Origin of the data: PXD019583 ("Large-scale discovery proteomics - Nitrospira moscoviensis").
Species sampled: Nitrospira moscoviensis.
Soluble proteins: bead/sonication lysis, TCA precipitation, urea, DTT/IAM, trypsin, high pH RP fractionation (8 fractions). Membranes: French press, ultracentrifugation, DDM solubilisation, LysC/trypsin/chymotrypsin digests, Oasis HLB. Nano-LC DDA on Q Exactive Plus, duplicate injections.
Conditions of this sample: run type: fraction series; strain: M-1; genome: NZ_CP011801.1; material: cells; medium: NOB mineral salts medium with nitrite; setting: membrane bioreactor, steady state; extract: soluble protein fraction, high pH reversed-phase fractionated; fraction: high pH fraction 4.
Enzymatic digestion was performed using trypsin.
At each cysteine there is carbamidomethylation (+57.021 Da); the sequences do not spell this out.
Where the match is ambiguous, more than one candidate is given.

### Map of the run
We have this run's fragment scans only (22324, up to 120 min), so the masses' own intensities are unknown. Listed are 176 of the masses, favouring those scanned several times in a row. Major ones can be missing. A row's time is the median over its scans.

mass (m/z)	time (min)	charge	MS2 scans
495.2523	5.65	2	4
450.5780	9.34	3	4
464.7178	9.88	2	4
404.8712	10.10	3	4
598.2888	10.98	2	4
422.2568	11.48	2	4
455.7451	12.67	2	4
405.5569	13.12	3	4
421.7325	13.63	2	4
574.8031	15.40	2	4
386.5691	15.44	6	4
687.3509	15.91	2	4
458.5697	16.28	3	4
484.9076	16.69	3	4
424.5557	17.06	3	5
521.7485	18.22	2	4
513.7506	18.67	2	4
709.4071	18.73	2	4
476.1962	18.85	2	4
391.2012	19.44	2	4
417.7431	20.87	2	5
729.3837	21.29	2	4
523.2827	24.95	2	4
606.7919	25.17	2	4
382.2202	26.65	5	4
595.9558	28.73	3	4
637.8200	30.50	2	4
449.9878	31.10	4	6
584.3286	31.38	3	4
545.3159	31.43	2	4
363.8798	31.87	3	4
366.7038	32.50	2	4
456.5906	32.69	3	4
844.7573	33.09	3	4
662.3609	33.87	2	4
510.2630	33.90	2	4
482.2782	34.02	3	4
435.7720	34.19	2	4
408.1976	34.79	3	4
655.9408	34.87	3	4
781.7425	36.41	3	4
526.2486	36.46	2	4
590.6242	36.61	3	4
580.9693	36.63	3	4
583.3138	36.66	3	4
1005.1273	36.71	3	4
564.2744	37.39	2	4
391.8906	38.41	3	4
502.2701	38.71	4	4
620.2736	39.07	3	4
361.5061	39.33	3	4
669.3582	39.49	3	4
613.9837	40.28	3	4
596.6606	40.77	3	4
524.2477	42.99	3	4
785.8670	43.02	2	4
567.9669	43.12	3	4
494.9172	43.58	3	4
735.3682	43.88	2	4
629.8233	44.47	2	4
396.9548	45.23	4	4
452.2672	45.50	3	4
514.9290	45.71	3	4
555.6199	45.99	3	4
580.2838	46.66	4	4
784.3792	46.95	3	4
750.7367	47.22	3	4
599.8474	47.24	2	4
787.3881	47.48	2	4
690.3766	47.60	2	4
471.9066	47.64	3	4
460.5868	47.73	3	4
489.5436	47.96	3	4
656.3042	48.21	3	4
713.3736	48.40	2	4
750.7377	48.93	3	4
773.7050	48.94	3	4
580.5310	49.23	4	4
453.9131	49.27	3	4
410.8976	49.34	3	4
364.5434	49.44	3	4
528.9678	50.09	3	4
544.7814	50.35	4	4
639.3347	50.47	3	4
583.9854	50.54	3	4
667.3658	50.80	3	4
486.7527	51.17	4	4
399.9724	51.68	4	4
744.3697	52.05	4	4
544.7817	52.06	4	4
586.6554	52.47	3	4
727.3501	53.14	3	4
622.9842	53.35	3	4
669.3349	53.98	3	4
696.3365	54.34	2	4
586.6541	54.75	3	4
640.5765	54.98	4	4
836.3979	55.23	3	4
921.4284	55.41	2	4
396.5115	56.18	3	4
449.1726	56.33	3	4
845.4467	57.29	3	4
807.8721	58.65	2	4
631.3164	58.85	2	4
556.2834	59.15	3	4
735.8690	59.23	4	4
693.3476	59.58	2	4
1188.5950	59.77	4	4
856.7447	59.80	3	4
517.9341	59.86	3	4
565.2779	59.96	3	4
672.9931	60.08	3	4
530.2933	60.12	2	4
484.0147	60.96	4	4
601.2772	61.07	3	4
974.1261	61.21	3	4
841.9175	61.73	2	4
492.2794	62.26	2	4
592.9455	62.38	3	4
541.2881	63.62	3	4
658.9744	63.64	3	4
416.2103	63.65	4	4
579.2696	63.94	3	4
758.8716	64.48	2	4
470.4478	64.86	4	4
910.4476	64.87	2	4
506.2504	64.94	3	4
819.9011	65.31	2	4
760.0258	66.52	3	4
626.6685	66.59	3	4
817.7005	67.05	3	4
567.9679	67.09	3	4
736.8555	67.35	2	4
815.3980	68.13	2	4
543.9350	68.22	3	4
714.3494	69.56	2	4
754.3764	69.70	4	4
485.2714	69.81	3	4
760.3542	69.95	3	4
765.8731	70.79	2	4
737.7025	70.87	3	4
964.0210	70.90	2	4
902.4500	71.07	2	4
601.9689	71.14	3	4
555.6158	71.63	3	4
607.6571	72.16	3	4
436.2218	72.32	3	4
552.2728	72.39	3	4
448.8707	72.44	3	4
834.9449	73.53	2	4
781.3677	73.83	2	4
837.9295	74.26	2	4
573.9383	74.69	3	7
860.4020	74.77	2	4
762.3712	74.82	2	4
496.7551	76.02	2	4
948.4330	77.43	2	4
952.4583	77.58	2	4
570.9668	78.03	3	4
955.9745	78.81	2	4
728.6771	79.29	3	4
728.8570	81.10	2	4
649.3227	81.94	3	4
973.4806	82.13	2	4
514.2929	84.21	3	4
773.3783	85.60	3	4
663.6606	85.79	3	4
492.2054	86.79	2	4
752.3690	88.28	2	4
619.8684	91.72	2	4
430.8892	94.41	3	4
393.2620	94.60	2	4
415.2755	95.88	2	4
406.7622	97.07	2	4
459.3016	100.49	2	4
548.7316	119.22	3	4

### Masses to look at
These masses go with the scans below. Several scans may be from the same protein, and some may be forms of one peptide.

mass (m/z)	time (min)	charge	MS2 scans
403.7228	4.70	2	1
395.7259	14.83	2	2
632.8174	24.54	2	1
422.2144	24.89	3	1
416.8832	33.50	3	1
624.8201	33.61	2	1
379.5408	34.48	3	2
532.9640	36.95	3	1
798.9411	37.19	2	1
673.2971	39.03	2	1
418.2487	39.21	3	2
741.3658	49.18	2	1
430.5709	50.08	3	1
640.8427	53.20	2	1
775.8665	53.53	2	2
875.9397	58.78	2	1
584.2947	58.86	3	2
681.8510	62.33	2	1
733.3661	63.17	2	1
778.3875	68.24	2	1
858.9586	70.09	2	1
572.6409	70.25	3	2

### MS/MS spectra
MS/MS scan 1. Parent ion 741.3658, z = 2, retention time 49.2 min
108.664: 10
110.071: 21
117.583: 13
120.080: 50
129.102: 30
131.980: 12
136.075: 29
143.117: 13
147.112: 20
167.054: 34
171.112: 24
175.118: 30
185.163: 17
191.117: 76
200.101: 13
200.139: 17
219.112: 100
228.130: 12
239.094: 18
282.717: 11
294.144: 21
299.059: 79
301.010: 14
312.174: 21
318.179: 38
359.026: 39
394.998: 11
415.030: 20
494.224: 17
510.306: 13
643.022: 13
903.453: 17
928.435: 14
Identified fragments:
  147.112 y1+ +K
  294.144 y2+ +M(+15.99)
  494.224 y4+ +AE
  219.112 b2+ +AF
  318.179 b3+ +V
  129.102 y1-H2O+
  191.117 a2+
  120.080 immonium F
Assignment: AFVATAQALDAEM(+15.99)K - 0.90
Source protein: Adenosylcobinamide kinase (cobP, A0A0K2GAN4)

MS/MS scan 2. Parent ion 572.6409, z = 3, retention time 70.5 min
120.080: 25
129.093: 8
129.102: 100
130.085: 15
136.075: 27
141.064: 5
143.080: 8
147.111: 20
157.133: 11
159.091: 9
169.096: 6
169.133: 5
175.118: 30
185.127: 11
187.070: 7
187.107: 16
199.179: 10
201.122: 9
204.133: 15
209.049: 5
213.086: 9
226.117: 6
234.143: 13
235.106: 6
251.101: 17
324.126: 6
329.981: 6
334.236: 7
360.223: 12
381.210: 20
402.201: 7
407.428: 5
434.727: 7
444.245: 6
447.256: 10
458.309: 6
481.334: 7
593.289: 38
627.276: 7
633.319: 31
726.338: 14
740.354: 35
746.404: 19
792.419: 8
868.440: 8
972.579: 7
Identified fragments:
  147.111 y1+ +K
  204.133 y2+ +G
  360.223 y4+ +GV
  447.256 y5+ +S
  633.319 y7+ +GE
  746.404 y8+ +L
  972.579 y10+ +LL
  143.080 b2+ +AA
  129.102 y1-H2O+
  130.085 y1-NH3+
  187.107 y2-NH3+
  627.276 b7-H2O+
  726.338 b8-H2O+
Assignment: AAQSDATVLLLGESGVGK - 0.90
Source protein: Acetoacetate metabolism regulatory protein AtoC (atoC, A0A0K2GID8)

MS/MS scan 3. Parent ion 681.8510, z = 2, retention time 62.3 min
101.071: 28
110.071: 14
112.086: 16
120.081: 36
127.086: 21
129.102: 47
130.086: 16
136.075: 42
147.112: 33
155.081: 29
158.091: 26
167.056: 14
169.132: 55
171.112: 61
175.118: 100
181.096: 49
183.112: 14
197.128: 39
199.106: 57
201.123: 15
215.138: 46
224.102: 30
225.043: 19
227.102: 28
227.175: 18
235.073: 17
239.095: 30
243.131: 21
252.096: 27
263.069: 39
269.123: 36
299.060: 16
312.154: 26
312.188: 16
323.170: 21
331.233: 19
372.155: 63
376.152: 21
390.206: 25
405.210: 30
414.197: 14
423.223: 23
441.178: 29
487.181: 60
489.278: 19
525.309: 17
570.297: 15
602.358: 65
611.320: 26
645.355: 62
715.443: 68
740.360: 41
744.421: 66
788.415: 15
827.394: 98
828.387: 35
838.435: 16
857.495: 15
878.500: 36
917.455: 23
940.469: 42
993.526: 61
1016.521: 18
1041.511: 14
Identified fragments:
  175.118 y1+ +R
  611.320 y5+
  740.360 y6+ +E
  827.394 y7+ +S
  414.197 y7++
  940.469 y8+ +L
  1041.511 y9+ +T
  423.223 b4+
  158.091 y1-NH3+
  405.210 b4-H2O+
  197.128 a2+
  312.188 internal LPT
  101.071 immonium Q
  110.071 immonium H
  112.086 immonium R-NH3
Assignment: (-17.03)-QLPTLSEGEHLR - 0.85; ELM(+15.99)DIVGGAEALK with an M+1 precursor - 0.05
Source protein: DNA topoisomerase 1 (topA, A0A0K2G8P4)
Further peaks fit a co-eluting peptide: NGPVDYIIVTNR, charge 2, m/z 680.86; its peaks: b3+ 269.123, y3+ 390.206, y5+ 602.358, y6+ 715.443, y7+ 878.500, y8+ 993.526

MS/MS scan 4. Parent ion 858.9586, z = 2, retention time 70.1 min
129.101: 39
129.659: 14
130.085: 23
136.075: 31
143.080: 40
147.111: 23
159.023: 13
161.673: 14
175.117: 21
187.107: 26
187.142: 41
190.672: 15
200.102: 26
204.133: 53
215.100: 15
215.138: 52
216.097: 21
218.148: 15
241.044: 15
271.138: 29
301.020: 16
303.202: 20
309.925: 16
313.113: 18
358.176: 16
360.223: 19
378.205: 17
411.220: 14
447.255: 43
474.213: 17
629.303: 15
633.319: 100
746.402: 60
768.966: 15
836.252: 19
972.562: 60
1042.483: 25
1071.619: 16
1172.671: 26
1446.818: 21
Identified fragments:
  147.111 y1+ +K
  204.133 y2+ +G
  303.202 y3+ +V
  360.223 y4+ +G
  447.255 y5+ +S
  633.319 y7+ +GE
  746.402 y8+ +L
  972.562 y10+ +LL
  1071.619 y11+ +V
  1172.671 y12+ +T
  143.080 b2+ +AA
  271.138 b3+ +Q
  358.176 b4+ +S
  129.101 y1-H2O+
  130.085 y1-NH3+
  187.107 y2-NH3+
  200.102 internal AQ
  216.097 internal QS
Assignment: AAQSDATVLLLGESGVGK with an M+1 precursor - 0.99
Source protein: Acetoacetate metabolism regulatory protein AtoC (atoC, A0A0K2GID8)

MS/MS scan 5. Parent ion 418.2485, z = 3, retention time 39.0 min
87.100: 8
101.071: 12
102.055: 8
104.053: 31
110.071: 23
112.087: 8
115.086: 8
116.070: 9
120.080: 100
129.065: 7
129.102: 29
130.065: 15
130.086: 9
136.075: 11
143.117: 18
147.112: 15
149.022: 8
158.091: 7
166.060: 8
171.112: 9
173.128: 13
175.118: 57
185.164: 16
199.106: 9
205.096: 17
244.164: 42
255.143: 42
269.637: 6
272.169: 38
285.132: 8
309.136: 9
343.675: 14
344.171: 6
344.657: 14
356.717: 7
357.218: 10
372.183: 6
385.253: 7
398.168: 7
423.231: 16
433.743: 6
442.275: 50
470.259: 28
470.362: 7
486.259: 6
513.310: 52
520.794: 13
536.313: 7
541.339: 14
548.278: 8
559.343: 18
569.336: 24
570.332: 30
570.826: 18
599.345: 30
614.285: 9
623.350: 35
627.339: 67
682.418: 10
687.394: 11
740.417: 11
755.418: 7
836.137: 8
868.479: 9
Identified fragments:
  175.118 y1+ +R
  272.169 y2+ +P
  385.253 y3+ +I
  442.275 y4+ +G
  513.310 y5+ +A
  520.794 y9++
  570.332 y10++ +V
  627.339 b5+
  740.417 b6+ +I
  868.479 b8+ +AG
  158.091 y1-NH3+
  255.143 y2-NH3+
  433.743 y8-H2O++
  185.164 a2+
  599.345 a5+
  102.055 immonium E
  112.087 immonium R-NH3
Assignment: IVREEIAGIPR - 0.99
Source protein: Methylenetetrahydrofolate--tRNA-(uracil-5-)-methyltransferase TrmFO (trmFO, A0A0K2G6Q1)

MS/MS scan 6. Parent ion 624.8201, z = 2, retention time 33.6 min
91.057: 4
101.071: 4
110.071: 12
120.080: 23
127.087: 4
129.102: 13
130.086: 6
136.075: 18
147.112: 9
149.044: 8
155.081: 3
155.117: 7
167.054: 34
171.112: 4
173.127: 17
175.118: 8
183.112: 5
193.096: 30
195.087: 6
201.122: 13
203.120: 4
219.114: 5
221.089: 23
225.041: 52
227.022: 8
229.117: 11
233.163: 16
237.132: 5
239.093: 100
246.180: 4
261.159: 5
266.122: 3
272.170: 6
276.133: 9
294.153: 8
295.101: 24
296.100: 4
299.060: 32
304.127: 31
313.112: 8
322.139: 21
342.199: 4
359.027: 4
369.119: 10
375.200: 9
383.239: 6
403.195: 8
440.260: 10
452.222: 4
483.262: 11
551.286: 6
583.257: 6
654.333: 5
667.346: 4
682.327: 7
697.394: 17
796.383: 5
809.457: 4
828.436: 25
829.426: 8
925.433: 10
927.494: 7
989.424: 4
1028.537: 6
Identified fragments:
  147.112 y1+ +K
  246.180 y2+ +V
  383.239 y3+ +H
  440.260 y4+ +G
  697.394 y7+ +ASV
  828.436 y8+ +M
  927.494 y9+ +V
  1028.537 y10+ +T
  221.089 b2+ +GY
  322.139 b3+ +T
  129.102 y1-H2O+
  130.086 y1-NH3+
  304.127 b3-H2O+
  403.195 b4-H2O+
  193.096 a2+
  294.153 internal VGH
  110.071 immonium H
  136.075 immonium Y
Assignment: GYTVMASVGHVK - 0.99
Source protein: DNA topoisomerase 1 (topA, A0A0K2G8P4)

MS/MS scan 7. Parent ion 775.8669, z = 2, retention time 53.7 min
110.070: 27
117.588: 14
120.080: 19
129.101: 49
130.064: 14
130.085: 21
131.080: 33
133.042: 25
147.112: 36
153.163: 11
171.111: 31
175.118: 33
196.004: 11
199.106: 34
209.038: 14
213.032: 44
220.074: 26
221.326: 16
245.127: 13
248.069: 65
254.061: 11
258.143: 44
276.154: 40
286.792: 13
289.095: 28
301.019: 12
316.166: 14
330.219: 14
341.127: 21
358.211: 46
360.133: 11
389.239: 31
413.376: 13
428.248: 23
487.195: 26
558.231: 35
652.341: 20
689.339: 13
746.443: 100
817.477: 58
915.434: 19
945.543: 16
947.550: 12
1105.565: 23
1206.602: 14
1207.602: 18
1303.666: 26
Identified fragments:
  147.112 y1+ +K
  276.154 y2+ +E
  389.239 y3+ +I
  746.443 y6+ +PFL
  817.477 y7+ +A
  945.543 y8+ +Q
  1105.565 y9+ +C
  1206.602 y10+ +T
  1303.666 y11+ +P
  652.341 y11++
  248.069 b2+ +SC
  129.101 y1-H2O+
  130.085 y1-NH3+
  258.143 y2-H2O+
  220.074 a2+
  171.111 internal PT-CO
  199.106 internal PT
  245.127 internal PF
  289.095 internal CQ
  316.166 internal APF
  358.211 internal PFL
  360.133 internal CQA
  487.195 internal PTCQ
  558.231 internal PTCQA
  120.080 immonium F
  133.042 immonium C(cam)
  1207.602 y10+ 13C
Assignment: SCPTCQAPFLIEK - 0.99
Source protein: DNA topoisomerase 1 (topA, A0A0K2G8P4)

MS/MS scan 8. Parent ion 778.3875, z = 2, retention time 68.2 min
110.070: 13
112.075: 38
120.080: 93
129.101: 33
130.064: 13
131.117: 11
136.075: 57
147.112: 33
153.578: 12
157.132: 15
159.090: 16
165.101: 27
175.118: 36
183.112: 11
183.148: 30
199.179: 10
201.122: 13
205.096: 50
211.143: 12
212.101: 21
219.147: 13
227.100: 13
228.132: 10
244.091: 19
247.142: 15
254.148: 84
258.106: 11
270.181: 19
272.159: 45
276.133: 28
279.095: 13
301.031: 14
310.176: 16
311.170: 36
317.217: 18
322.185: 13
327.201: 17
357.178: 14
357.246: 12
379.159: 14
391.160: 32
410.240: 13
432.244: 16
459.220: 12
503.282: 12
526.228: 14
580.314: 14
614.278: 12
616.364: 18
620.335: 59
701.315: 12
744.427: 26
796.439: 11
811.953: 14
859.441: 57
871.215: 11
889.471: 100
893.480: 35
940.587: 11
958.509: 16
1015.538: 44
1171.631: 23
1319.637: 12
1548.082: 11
Identified fragments:
  147.112 y1+ +K
  310.176 y2+ +Y
  620.335 y5+ +PNV
  889.471 y8+ +PAT
  205.096 b2+ +FG
  276.133 b3+ +A
  391.160 b4+ +D
  129.101 y1-H2O+
  244.091 internal GAD
  311.170 internal PNV
  120.080 immonium F
  136.075 immonium Y
Assignment: FGADYLPATPNVYK - 0.99
Source protein: DNA topoisomerase 1 (topA, A0A0K2G8P4)

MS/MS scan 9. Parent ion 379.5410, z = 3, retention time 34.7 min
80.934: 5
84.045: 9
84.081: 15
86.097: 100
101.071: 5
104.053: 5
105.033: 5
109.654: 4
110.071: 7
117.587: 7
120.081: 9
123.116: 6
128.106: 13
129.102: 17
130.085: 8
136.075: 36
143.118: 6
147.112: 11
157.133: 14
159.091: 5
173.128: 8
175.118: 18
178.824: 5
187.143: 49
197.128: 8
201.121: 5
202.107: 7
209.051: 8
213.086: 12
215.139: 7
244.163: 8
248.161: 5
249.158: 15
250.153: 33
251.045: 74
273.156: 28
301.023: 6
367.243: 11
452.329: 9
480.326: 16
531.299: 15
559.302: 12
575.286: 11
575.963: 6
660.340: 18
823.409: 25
Identified fragments:
  147.112 y1+ +K
  244.163 y2+ +P
  531.299 y4+ +MR
  660.340 y5+ +E
  823.409 y6+ +Y
  201.121 b2+ +VT
  129.102 y1-H2O+
  130.085 y1-NH3+
  173.128 a2+
  84.045 immonium E-H2O
  84.081 immonium K-NH3
  86.097 immonium L/I
  104.053 immonium M
  136.075 immonium Y
Assignment: VTLYEMRPK - 0.99
Source protein: Methylenetetrahydrofolate--tRNA-(uracil-5-)-methyltransferase TrmFO (trmFO, A0A0K2G6Q1)

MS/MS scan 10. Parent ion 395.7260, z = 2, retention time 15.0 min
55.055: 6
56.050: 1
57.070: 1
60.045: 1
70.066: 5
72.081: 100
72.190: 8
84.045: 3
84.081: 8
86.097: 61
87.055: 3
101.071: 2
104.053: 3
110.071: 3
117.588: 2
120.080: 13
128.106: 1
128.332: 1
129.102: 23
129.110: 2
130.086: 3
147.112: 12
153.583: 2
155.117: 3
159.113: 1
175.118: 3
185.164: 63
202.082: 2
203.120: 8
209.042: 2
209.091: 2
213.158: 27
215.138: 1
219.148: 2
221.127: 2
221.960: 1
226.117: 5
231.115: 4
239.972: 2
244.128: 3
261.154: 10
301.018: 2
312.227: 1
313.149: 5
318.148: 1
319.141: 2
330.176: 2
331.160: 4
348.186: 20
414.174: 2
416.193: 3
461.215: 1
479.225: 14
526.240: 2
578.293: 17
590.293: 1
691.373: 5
Identified fragments:
  147.112 y1+ +K
  261.154 y2+ +N
  348.186 y3+ +S
  479.225 y4+ +M
  578.293 y5+ +V
  691.373 y6+ +L
  213.158 b2+ +VL
  312.227 b3+ +V
  129.102 y1-H2O+
  130.086 y1-NH3+
  244.128 y2-NH3+
  330.176 y3-H2O+
  331.160 y3-NH3+
  461.215 y4-H2O+
  185.164 a2+
  202.082 internal SN
  203.120 internal VM-CO
  231.115 internal VM
  318.148 internal VMS
  60.045 immonium S
  72.081 immonium V
  84.081 immonium K-NH3
  86.097 immonium L/I
  87.055 immonium N
  104.053 immonium M
Assignment: VLVMSNK - 0.99
Source protein: Iron-sulfur cluster carrier protein (nubp, A0A0K2GGU8)

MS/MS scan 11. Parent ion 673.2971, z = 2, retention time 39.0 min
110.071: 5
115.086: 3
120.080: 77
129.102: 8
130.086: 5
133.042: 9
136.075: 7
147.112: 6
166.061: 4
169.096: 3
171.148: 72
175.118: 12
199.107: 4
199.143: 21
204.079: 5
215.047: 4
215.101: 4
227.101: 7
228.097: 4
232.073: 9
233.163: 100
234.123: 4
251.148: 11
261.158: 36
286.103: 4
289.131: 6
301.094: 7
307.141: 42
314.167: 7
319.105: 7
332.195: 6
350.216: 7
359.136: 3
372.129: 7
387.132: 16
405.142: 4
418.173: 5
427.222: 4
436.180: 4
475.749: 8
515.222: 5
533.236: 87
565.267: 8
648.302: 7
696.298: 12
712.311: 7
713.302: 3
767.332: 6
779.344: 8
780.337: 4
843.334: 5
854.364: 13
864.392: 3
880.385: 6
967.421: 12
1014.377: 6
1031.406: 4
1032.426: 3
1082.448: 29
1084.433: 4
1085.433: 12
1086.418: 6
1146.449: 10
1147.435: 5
Identified fragments:
  147.112 y1+ +K
  307.141 y2+ +C
  436.180 y3+ +E
  533.236 y4+ +P
  696.298 y5+ +Y
  767.332 y6+ +A
  854.364 y7+ +S
  1085.433 y9+ +AC
  261.158 b2+ +FI
  332.195 b3+ +A
  129.102 y1-H2O+
  130.086 y1-NH3+
  289.131 y2-H2O+
  418.173 y3-H2O+
  515.222 y4-H2O+
  233.163 a2+
  199.107 internal PE-CO
  204.079 internal AC-CO
  227.101 internal PE
  232.073 internal AC
  301.094 internal ACS-H2O
  319.105 internal ACS
  387.132 internal PEC
  120.080 immonium F
  133.042 immonium C(cam)
  136.075 immonium Y
Assignment: FIACSAYPECK - 0.99
Source protein: DNA topoisomerase 1 (topA, A0A0K2G8P4)

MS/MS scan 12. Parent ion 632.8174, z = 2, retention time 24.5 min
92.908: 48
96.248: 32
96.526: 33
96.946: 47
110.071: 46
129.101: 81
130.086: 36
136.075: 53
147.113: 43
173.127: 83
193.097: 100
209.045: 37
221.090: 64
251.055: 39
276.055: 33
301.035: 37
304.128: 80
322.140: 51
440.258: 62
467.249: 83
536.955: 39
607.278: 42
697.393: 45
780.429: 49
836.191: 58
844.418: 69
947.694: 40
Relative to scan 6, the neutral mass is about 15.99 Da heavier. Recurring here: scan 6's b2+, b3+, y1+, y4+ and y7+. Moved by the same mass: that scan's y8+ to 844.418.
Identified fragments:
  147.113 y1+ +K
  440.258 y4+ +GHV
  697.393 y7+ +ASV
  844.418 y8+ +M(+15.99)
  221.090 b2+ +GY
  322.140 b3+ +T
  129.101 y1-H2O+
  130.086 y1-NH3+
  780.429 y8-CH4SO+
  304.128 b3-H2O+
  193.097 a2+
  110.071 immonium H
  136.075 immonium Y
Assignment: GYTVM(+15.99)ASVGHVK - 0.99
Source protein: DNA topoisomerase 1 (topA, A0A0K2G8P4)

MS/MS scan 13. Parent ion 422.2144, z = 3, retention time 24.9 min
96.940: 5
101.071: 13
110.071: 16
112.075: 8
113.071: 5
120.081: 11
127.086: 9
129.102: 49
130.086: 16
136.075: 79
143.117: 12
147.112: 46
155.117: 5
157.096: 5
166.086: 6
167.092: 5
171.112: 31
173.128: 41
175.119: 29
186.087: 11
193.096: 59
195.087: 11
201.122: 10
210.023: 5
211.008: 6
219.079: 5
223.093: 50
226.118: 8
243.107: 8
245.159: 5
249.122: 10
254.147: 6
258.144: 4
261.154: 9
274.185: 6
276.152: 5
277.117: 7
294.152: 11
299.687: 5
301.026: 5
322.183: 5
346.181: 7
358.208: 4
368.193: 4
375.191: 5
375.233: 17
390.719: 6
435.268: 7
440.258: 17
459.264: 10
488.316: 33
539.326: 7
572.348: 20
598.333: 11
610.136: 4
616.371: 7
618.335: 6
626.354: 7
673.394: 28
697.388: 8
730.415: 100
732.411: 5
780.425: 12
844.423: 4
The same neutral mass as scan 12, at another charge and at about the same time. Recurring here: that scan's y1+, y4+, y7+ and y8+.
Identified fragments:
  147.112 y1+ +K
  440.258 y4+ +GHV
  539.326 y5+ +V
  626.354 y6+ +S
  697.388 y7+ +A
  844.423 y8+ +M(+15.99)
  129.102 y1-H2O+
  130.086 y1-NH3+
  780.425 y8-CH4SO+
  193.096 a2+
  258.144 internal ASV
  294.152 internal VGH
  110.071 immonium H
  136.075 immonium Y
Assignment: GYTVM(+15.99)ASVGHVK - 0.99
Source protein: DNA topoisomerase 1 (topA, A0A0K2G8P4)
Further peaks fit a co-eluting peptide: LGGQLTVR, charge 2, m/z 422.25; its peaks: b2+ 171.112, y1+ 175.119, y2+ 274.185, y3+ 375.233, y4+ 488.316, y5+ 616.371, y6+ 673.394, y7+ 730.415

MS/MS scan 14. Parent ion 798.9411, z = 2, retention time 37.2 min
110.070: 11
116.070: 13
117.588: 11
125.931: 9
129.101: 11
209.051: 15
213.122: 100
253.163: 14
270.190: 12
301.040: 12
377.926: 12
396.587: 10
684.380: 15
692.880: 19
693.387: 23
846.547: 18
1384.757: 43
Identified fragments:
  116.070 y1+ +P
  213.122 y2+ +P
  270.190 b2+ +IR
  846.547 b8+
  1384.757 b13+
  692.880 b13++
  253.163 b2-NH3+
  110.070 immonium H
  693.387 b13++ 13C
Assignment: IRPAPVLVHTQGDPP - 0.90
Source protein: Adenosylcobinamide kinase (cobP, A0A0K2GAN4)

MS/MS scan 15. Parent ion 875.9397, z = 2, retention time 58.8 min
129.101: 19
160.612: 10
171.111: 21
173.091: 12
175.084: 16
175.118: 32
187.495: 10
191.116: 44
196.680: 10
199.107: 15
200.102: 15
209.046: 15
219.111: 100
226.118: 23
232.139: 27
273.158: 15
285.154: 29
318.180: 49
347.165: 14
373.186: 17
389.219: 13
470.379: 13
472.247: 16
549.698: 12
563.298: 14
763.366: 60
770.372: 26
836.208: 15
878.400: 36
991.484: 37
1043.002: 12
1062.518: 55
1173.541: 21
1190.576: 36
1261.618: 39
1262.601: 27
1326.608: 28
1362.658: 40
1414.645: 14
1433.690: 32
Compared with scan 1, this peptide measures about 269.15 Da heavier. Shared peaks include scan 1's b2+ and b3+. Shifted by that mass: scan 1's y2+ to 563.298 (y4+ here), y4+ to 763.366 (y6+ here).
Identified fragments:
  175.118 y1+ +R
  563.298 y4+ +MKE
  763.366 y6+ +AE
  878.400 y7+ +D
  991.484 y8+ +L
  1062.518 y9+ +A
  1190.576 y10+ +Q
  1261.618 y11+ +A
  1362.658 y12+ +T
  1433.690 y13+ +A
  219.111 b2+ +AF
  318.180 b3+ +V
  389.219 b4+ +A
  1173.541 y10-NH3+
  472.247 b5-H2O+
  191.116 a2+
  171.111 internal VA
  173.091 internal AT
  200.102 internal AQ
Assignment: AFVATAQALDAEMKER - 0.99
Source protein: Adenosylcobinamide kinase (cobP, A0A0K2GAN4)

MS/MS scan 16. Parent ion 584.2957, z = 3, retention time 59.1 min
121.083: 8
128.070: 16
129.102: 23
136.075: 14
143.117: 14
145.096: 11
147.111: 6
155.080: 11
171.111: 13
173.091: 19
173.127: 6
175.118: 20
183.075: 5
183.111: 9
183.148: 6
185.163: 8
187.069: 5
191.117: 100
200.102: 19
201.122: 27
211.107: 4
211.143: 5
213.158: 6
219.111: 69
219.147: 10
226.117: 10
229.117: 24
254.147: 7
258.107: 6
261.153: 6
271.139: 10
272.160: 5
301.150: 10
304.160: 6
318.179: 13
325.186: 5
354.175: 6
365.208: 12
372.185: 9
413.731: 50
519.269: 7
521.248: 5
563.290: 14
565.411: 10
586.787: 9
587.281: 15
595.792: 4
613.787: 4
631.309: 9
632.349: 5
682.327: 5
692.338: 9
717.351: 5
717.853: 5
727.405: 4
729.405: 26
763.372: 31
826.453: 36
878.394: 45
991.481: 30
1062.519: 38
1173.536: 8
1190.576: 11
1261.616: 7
Same neutral mass as scan 15, at another charge and at about the same time. The peaks in common include scan 15's y1+, y4+, y6+, y7+, y8+, y9+, y10+ and y11+.
Identified fragments:
  175.118 y1+ +R
  304.160 y2+ +E
  563.290 y4+ +MK
  692.338 y5+ +E
  763.372 y6+ +A
  878.394 y7+ +D
  991.481 y8+ +L
  1062.519 y9+ +A
  1190.576 y10+ +Q
  595.792 y10++
  1261.616 y11+ +A
  631.309 y11++
  717.351 y13++ +AT
  219.111 b2+ +AF
  318.179 b3+ +V
  586.787 y10-H2O++
  587.281 y10-NH3++
  191.117 a2+
  143.117 internal VA-CO
  145.096 internal AT-CO
  155.080 internal AT-H2O
  171.111 internal VA
  173.091 internal AT
  187.069 internal DA
  200.102 internal AQ
  201.122 internal LD-CO
  229.117 internal LD
  254.147 internal VAT-H2O
  271.139 internal AQA
  272.160 internal VAT
  301.150 internal TAQ
  372.185 internal ATAQ
  717.853 y13++ 13C
Assignment: AFVATAQALDAEMKER - 0.99
Source protein: Adenosylcobinamide kinase (cobP, A0A0K2GAN4)

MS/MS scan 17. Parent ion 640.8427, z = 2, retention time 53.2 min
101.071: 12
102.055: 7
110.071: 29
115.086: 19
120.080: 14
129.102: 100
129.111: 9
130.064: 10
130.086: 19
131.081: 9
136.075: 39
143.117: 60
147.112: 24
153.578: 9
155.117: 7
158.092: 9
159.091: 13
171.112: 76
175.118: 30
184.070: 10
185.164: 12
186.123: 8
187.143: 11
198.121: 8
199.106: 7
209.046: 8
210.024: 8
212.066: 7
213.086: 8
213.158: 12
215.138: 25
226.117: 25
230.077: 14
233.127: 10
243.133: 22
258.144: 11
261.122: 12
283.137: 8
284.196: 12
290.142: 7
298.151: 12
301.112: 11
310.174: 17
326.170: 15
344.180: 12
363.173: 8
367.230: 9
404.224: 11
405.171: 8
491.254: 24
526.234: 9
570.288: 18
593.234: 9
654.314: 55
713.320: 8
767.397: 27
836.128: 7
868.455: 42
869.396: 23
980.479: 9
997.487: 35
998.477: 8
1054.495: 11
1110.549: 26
Identified fragments:
  175.118 y1+ +R
  404.224 y4+ +TGA
  491.254 y5+ +S
  654.314 y6+ +Y
  767.397 y7+ +L
  868.455 y8+ +T
  997.487 y9+ +E
  171.112 b2+ +AV
  284.196 b3+ +L
  158.092 y1-NH3+
  143.117 a2+
  326.170 internal LET-H2O
  344.180 internal LET
  102.055 immonium E
  136.075 immonium Y
Assignment: AVLETLYSTGAR - 0.99
Source protein: Tyrosine recombinase XerC (xerC, A0A0K2G7R0)

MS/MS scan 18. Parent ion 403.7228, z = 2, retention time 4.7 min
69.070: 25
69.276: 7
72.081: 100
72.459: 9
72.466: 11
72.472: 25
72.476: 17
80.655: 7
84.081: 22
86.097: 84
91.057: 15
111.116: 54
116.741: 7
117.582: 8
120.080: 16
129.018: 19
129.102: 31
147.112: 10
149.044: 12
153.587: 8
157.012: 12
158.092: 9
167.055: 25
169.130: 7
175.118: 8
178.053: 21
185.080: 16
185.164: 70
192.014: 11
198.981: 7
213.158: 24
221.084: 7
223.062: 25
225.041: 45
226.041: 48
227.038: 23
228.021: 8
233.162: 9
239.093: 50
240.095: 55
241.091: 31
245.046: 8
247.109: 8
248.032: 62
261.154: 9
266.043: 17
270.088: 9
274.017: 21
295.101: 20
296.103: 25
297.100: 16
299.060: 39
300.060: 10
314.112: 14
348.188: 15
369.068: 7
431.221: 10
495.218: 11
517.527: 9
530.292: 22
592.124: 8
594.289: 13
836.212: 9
Relative to scan 10, the neutral mass is about 15.99 Da heavier. The peaks in common include that scan's b2+, y1+, y2+ and y3+. Shifted by that mass: that scan's y4+ to 495.218, y5+ to 594.289.
Identified fragments:
  147.112 y1+ +K
  261.154 y2+ +N
  348.188 y3+ +S
  495.218 y4+ +M(+15.99)
  594.289 y5+ +V
  213.158 b2+ +VL
  129.102 y1-H2O+
  431.221 y4-CH4SO+
  530.292 y5-CH4SO+
  185.164 a2+
  72.081 immonium V
  84.081 immonium K-NH3
  86.097 immonium L/I
Assignment: VLVM(+15.99)SNK - 0.99
Source protein: Iron-sulfur cluster carrier protein (nubp, A0A0K2GGU8)

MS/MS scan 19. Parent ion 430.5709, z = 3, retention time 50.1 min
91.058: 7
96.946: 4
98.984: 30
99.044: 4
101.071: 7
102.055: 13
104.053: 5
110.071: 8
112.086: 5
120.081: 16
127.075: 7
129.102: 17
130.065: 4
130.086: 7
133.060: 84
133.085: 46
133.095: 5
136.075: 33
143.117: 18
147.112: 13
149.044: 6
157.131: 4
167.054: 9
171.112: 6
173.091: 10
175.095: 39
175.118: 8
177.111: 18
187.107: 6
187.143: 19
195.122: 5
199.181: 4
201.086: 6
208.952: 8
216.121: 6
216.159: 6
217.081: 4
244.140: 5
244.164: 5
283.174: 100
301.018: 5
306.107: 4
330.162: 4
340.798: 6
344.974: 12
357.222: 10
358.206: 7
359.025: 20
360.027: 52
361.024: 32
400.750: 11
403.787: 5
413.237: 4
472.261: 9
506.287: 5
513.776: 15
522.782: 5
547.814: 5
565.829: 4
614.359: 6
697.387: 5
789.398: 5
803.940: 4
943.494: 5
Identified fragments:
  133.060 y2+ +GG
  244.140 b2+ +RS
  357.222 b3+ +L
  614.359 b5+ +KE
  358.206 b6++ +T
  472.261 b8++ +LD
  522.782 b9++ +T
  513.776 b9-H2O++
  102.055 immonium E
  112.086 immonium R-NH3
Assignment: RSLKETLDTLGG - 0.99
Source protein: Chlorite dismutase (cld2, A0A0K2GDB5)

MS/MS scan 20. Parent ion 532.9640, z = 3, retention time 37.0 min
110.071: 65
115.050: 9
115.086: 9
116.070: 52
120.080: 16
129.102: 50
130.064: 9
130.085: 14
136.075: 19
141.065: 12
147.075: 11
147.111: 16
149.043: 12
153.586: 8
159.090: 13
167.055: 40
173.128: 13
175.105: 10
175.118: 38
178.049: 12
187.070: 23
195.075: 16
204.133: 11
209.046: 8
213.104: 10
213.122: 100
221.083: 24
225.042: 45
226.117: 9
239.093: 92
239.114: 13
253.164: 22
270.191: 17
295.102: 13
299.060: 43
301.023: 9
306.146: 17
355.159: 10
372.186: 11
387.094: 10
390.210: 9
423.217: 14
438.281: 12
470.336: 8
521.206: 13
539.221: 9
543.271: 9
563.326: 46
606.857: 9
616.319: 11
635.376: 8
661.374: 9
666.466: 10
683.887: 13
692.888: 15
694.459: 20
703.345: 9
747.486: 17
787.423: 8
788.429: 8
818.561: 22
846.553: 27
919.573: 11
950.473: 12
The same neutral mass as scan 14, in a different charge state and at about the same time. Recurring here: scan 14's b2+, b8+, b13++, y1+ and y2+.
Identified fragments:
  116.070 y1+ +P
  213.122 y2+ +P
  270.191 b2+ +IR
  438.281 b4+ +PA
  747.486 b7+ +PVL
  846.553 b8+ +V
  606.857 b11++ +HTQ
  635.376 b12++ +G
  692.888 b13++ +D
  253.164 b2-NH3+
  175.118 b3-H2O++
  683.887 b13-H2O++
  818.561 a8+
  110.071 immonium H
Assignment: IRPAPVLVHTQGDPP - 0.99
Source protein: Adenosylcobinamide kinase (cobP, A0A0K2GAN4)

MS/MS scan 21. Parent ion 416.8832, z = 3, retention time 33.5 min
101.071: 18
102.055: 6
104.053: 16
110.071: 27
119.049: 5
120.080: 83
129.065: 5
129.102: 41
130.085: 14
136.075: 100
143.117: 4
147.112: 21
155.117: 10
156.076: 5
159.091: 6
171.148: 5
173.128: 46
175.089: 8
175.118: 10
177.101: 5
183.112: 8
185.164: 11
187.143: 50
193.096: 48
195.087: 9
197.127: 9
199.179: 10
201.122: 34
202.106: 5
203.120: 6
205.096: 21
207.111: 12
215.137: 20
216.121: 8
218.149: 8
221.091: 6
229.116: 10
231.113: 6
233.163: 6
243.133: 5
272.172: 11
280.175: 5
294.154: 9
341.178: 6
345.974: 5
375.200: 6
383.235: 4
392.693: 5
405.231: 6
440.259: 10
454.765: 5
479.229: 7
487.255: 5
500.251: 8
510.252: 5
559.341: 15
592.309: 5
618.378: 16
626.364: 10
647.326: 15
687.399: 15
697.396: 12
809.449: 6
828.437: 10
The same neutral mass as scan 6, at another charge and at about the same time. Recurring here: scan 6's b2+, y1+, y3+, y4+, y7+ and y8+.
Identified fragments:
  147.112 y1+ +K
  383.235 y3+ +HV
  440.259 y4+ +G
  626.364 y6+ +SV
  697.396 y7+ +A
  828.437 y8+ +M
  221.091 b2+ +GY
  129.102 y1-H2O+
  130.085 y1-NH3+
  193.096 a2+
  294.154 internal VGH
  104.053 immonium M
  110.071 immonium H
  136.075 immonium Y
Assignment: GYTVMASVGHVK - 0.99
Source protein: DNA topoisomerase 1 (topA, A0A0K2G8P4)

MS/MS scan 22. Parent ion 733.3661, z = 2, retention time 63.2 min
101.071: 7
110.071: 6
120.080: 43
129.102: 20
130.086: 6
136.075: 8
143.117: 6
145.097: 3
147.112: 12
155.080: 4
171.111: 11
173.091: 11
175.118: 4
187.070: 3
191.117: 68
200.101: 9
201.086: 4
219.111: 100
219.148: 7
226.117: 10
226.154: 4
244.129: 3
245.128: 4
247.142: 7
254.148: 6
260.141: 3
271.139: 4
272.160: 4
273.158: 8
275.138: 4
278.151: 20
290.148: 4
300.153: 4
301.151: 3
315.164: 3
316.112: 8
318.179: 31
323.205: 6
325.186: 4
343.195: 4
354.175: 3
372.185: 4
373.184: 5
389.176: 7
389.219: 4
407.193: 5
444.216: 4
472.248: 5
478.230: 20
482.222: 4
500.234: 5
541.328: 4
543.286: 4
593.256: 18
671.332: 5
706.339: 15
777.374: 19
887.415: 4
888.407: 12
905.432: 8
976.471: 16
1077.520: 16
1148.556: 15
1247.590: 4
Relative to scan 1, the neutral mass is about 16.00 Da lighter. Recurring here: that scan's b2+, b3+ and y1+. Moved by the same mass: that scan's y2+ to 278.151, y4+ to 478.230.
Identified fragments:
  147.112 y1+ +K
  278.151 y2+ +M
  407.193 y3+ +E
  478.230 y4+ +A
  593.256 y5+ +D
  706.339 y6+ +L
  777.374 y7+ +A
  905.432 y8+ +Q
  976.471 y9+ +A
  1077.520 y10+ +T
  1148.556 y11+ +A
  219.111 b2+ +AF
  318.179 b3+ +V
  389.219 b4+ +A
  129.102 y1-H2O+
  130.086 y1-NH3+
  260.141 y2-H2O+
  887.415 y8-H2O+
  888.407 y8-NH3+
  444.216 y8-H2O++
  472.248 b5-H2O+
  543.286 b6-H2O+
  191.117 a2+
  143.117 internal VA-CO
  145.097 internal AT-CO
  155.080 internal AT-H2O
  171.111 internal VA
  173.091 internal AT
  187.070 internal DA
  200.101 internal AQ
  201.086 internal AE
  219.148 internal FV-CO
  226.117 internal ATA-H2O
  244.129 internal ATA
  247.142 internal FV
  254.148 internal VAT-H2O
  271.139 internal AQA
  272.160 internal VAT
  300.153 internal ALD
  301.151 internal TAQ
  316.112 internal DAE
  343.195 internal VATA
  372.185 internal ATAQ
  101.071 immonium Q
  120.080 immonium F
Assignment: AFVATAQALDAEMK - 0.99
Source protein: Adenosylcobinamide kinase (cobP, A0A0K2GAN4)

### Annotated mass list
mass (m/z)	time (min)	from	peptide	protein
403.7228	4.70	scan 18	VLVM(+15.99)SNK	nubp
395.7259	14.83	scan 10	VLVMSNK	nubp
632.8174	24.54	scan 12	GYTVM(+15.99)ASVGHVK	topA
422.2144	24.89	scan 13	GYTVM(+15.99)ASVGHVK	topA
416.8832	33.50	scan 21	GYTVMASVGHVK	topA
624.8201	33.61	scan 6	GYTVMASVGHVK	topA
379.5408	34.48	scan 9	VTLYEMRPK	trmFO
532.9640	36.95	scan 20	IRPAPVLVHTQGDPP	cobP
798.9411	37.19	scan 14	IRPAPVLVHTQGDPP	cobP
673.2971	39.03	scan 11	FIACSAYPECK	topA
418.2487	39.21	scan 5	IVREEIAGIPR	trmFO
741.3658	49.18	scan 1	AFVATAQALDAEM(+15.99)K	cobP
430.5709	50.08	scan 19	RSLKETLDTLGG	cld2
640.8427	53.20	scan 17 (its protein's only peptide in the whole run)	AVLETLYSTGAR	xerC (rests on one peptide)
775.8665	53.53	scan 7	SCPTCQAPFLIEK	topA
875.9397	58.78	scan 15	AFVATAQALDAEMKER	cobP
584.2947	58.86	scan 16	AFVATAQALDAEMKER	cobP
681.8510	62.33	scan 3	(-17.03)-QLPTLSEGEHLR	topA
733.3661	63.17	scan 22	AFVATAQALDAEMK	cobP
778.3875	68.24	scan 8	FGADYLPATPNVYK	topA
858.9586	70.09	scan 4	AAQSDATVLLLGESGVGK with an M+1 precursor	atoC
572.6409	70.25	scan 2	AAQSDATVLLLGESGVGK	atoC

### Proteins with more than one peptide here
- Scans 1, 14, 15, 16, 20 and 22: 3 peptides of Adenosylcobinamide kinase (cobP, A0A0K2GAN4). These scans cover residues 34-49 and 173-187 of its 187 residues.
- Scans 3, 6, 7, 8, 11, 12, 13 and 21: 5 peptides of DNA topoisomerase 1 (topA, A0A0K2G8P4). These scans cover residues 24-35, 329-342, 455-466, 684-694 and 746-758 of its 780 residues.
- Scans 5 and 9: 2 peptides of Methylenetetrahydrofolate--tRNA-(uracil-5-)-methyltransferase TrmFO (trmFO, A0A0K2G6Q1). These scans cover residues 28-36 and 117-127 of its 438 residues.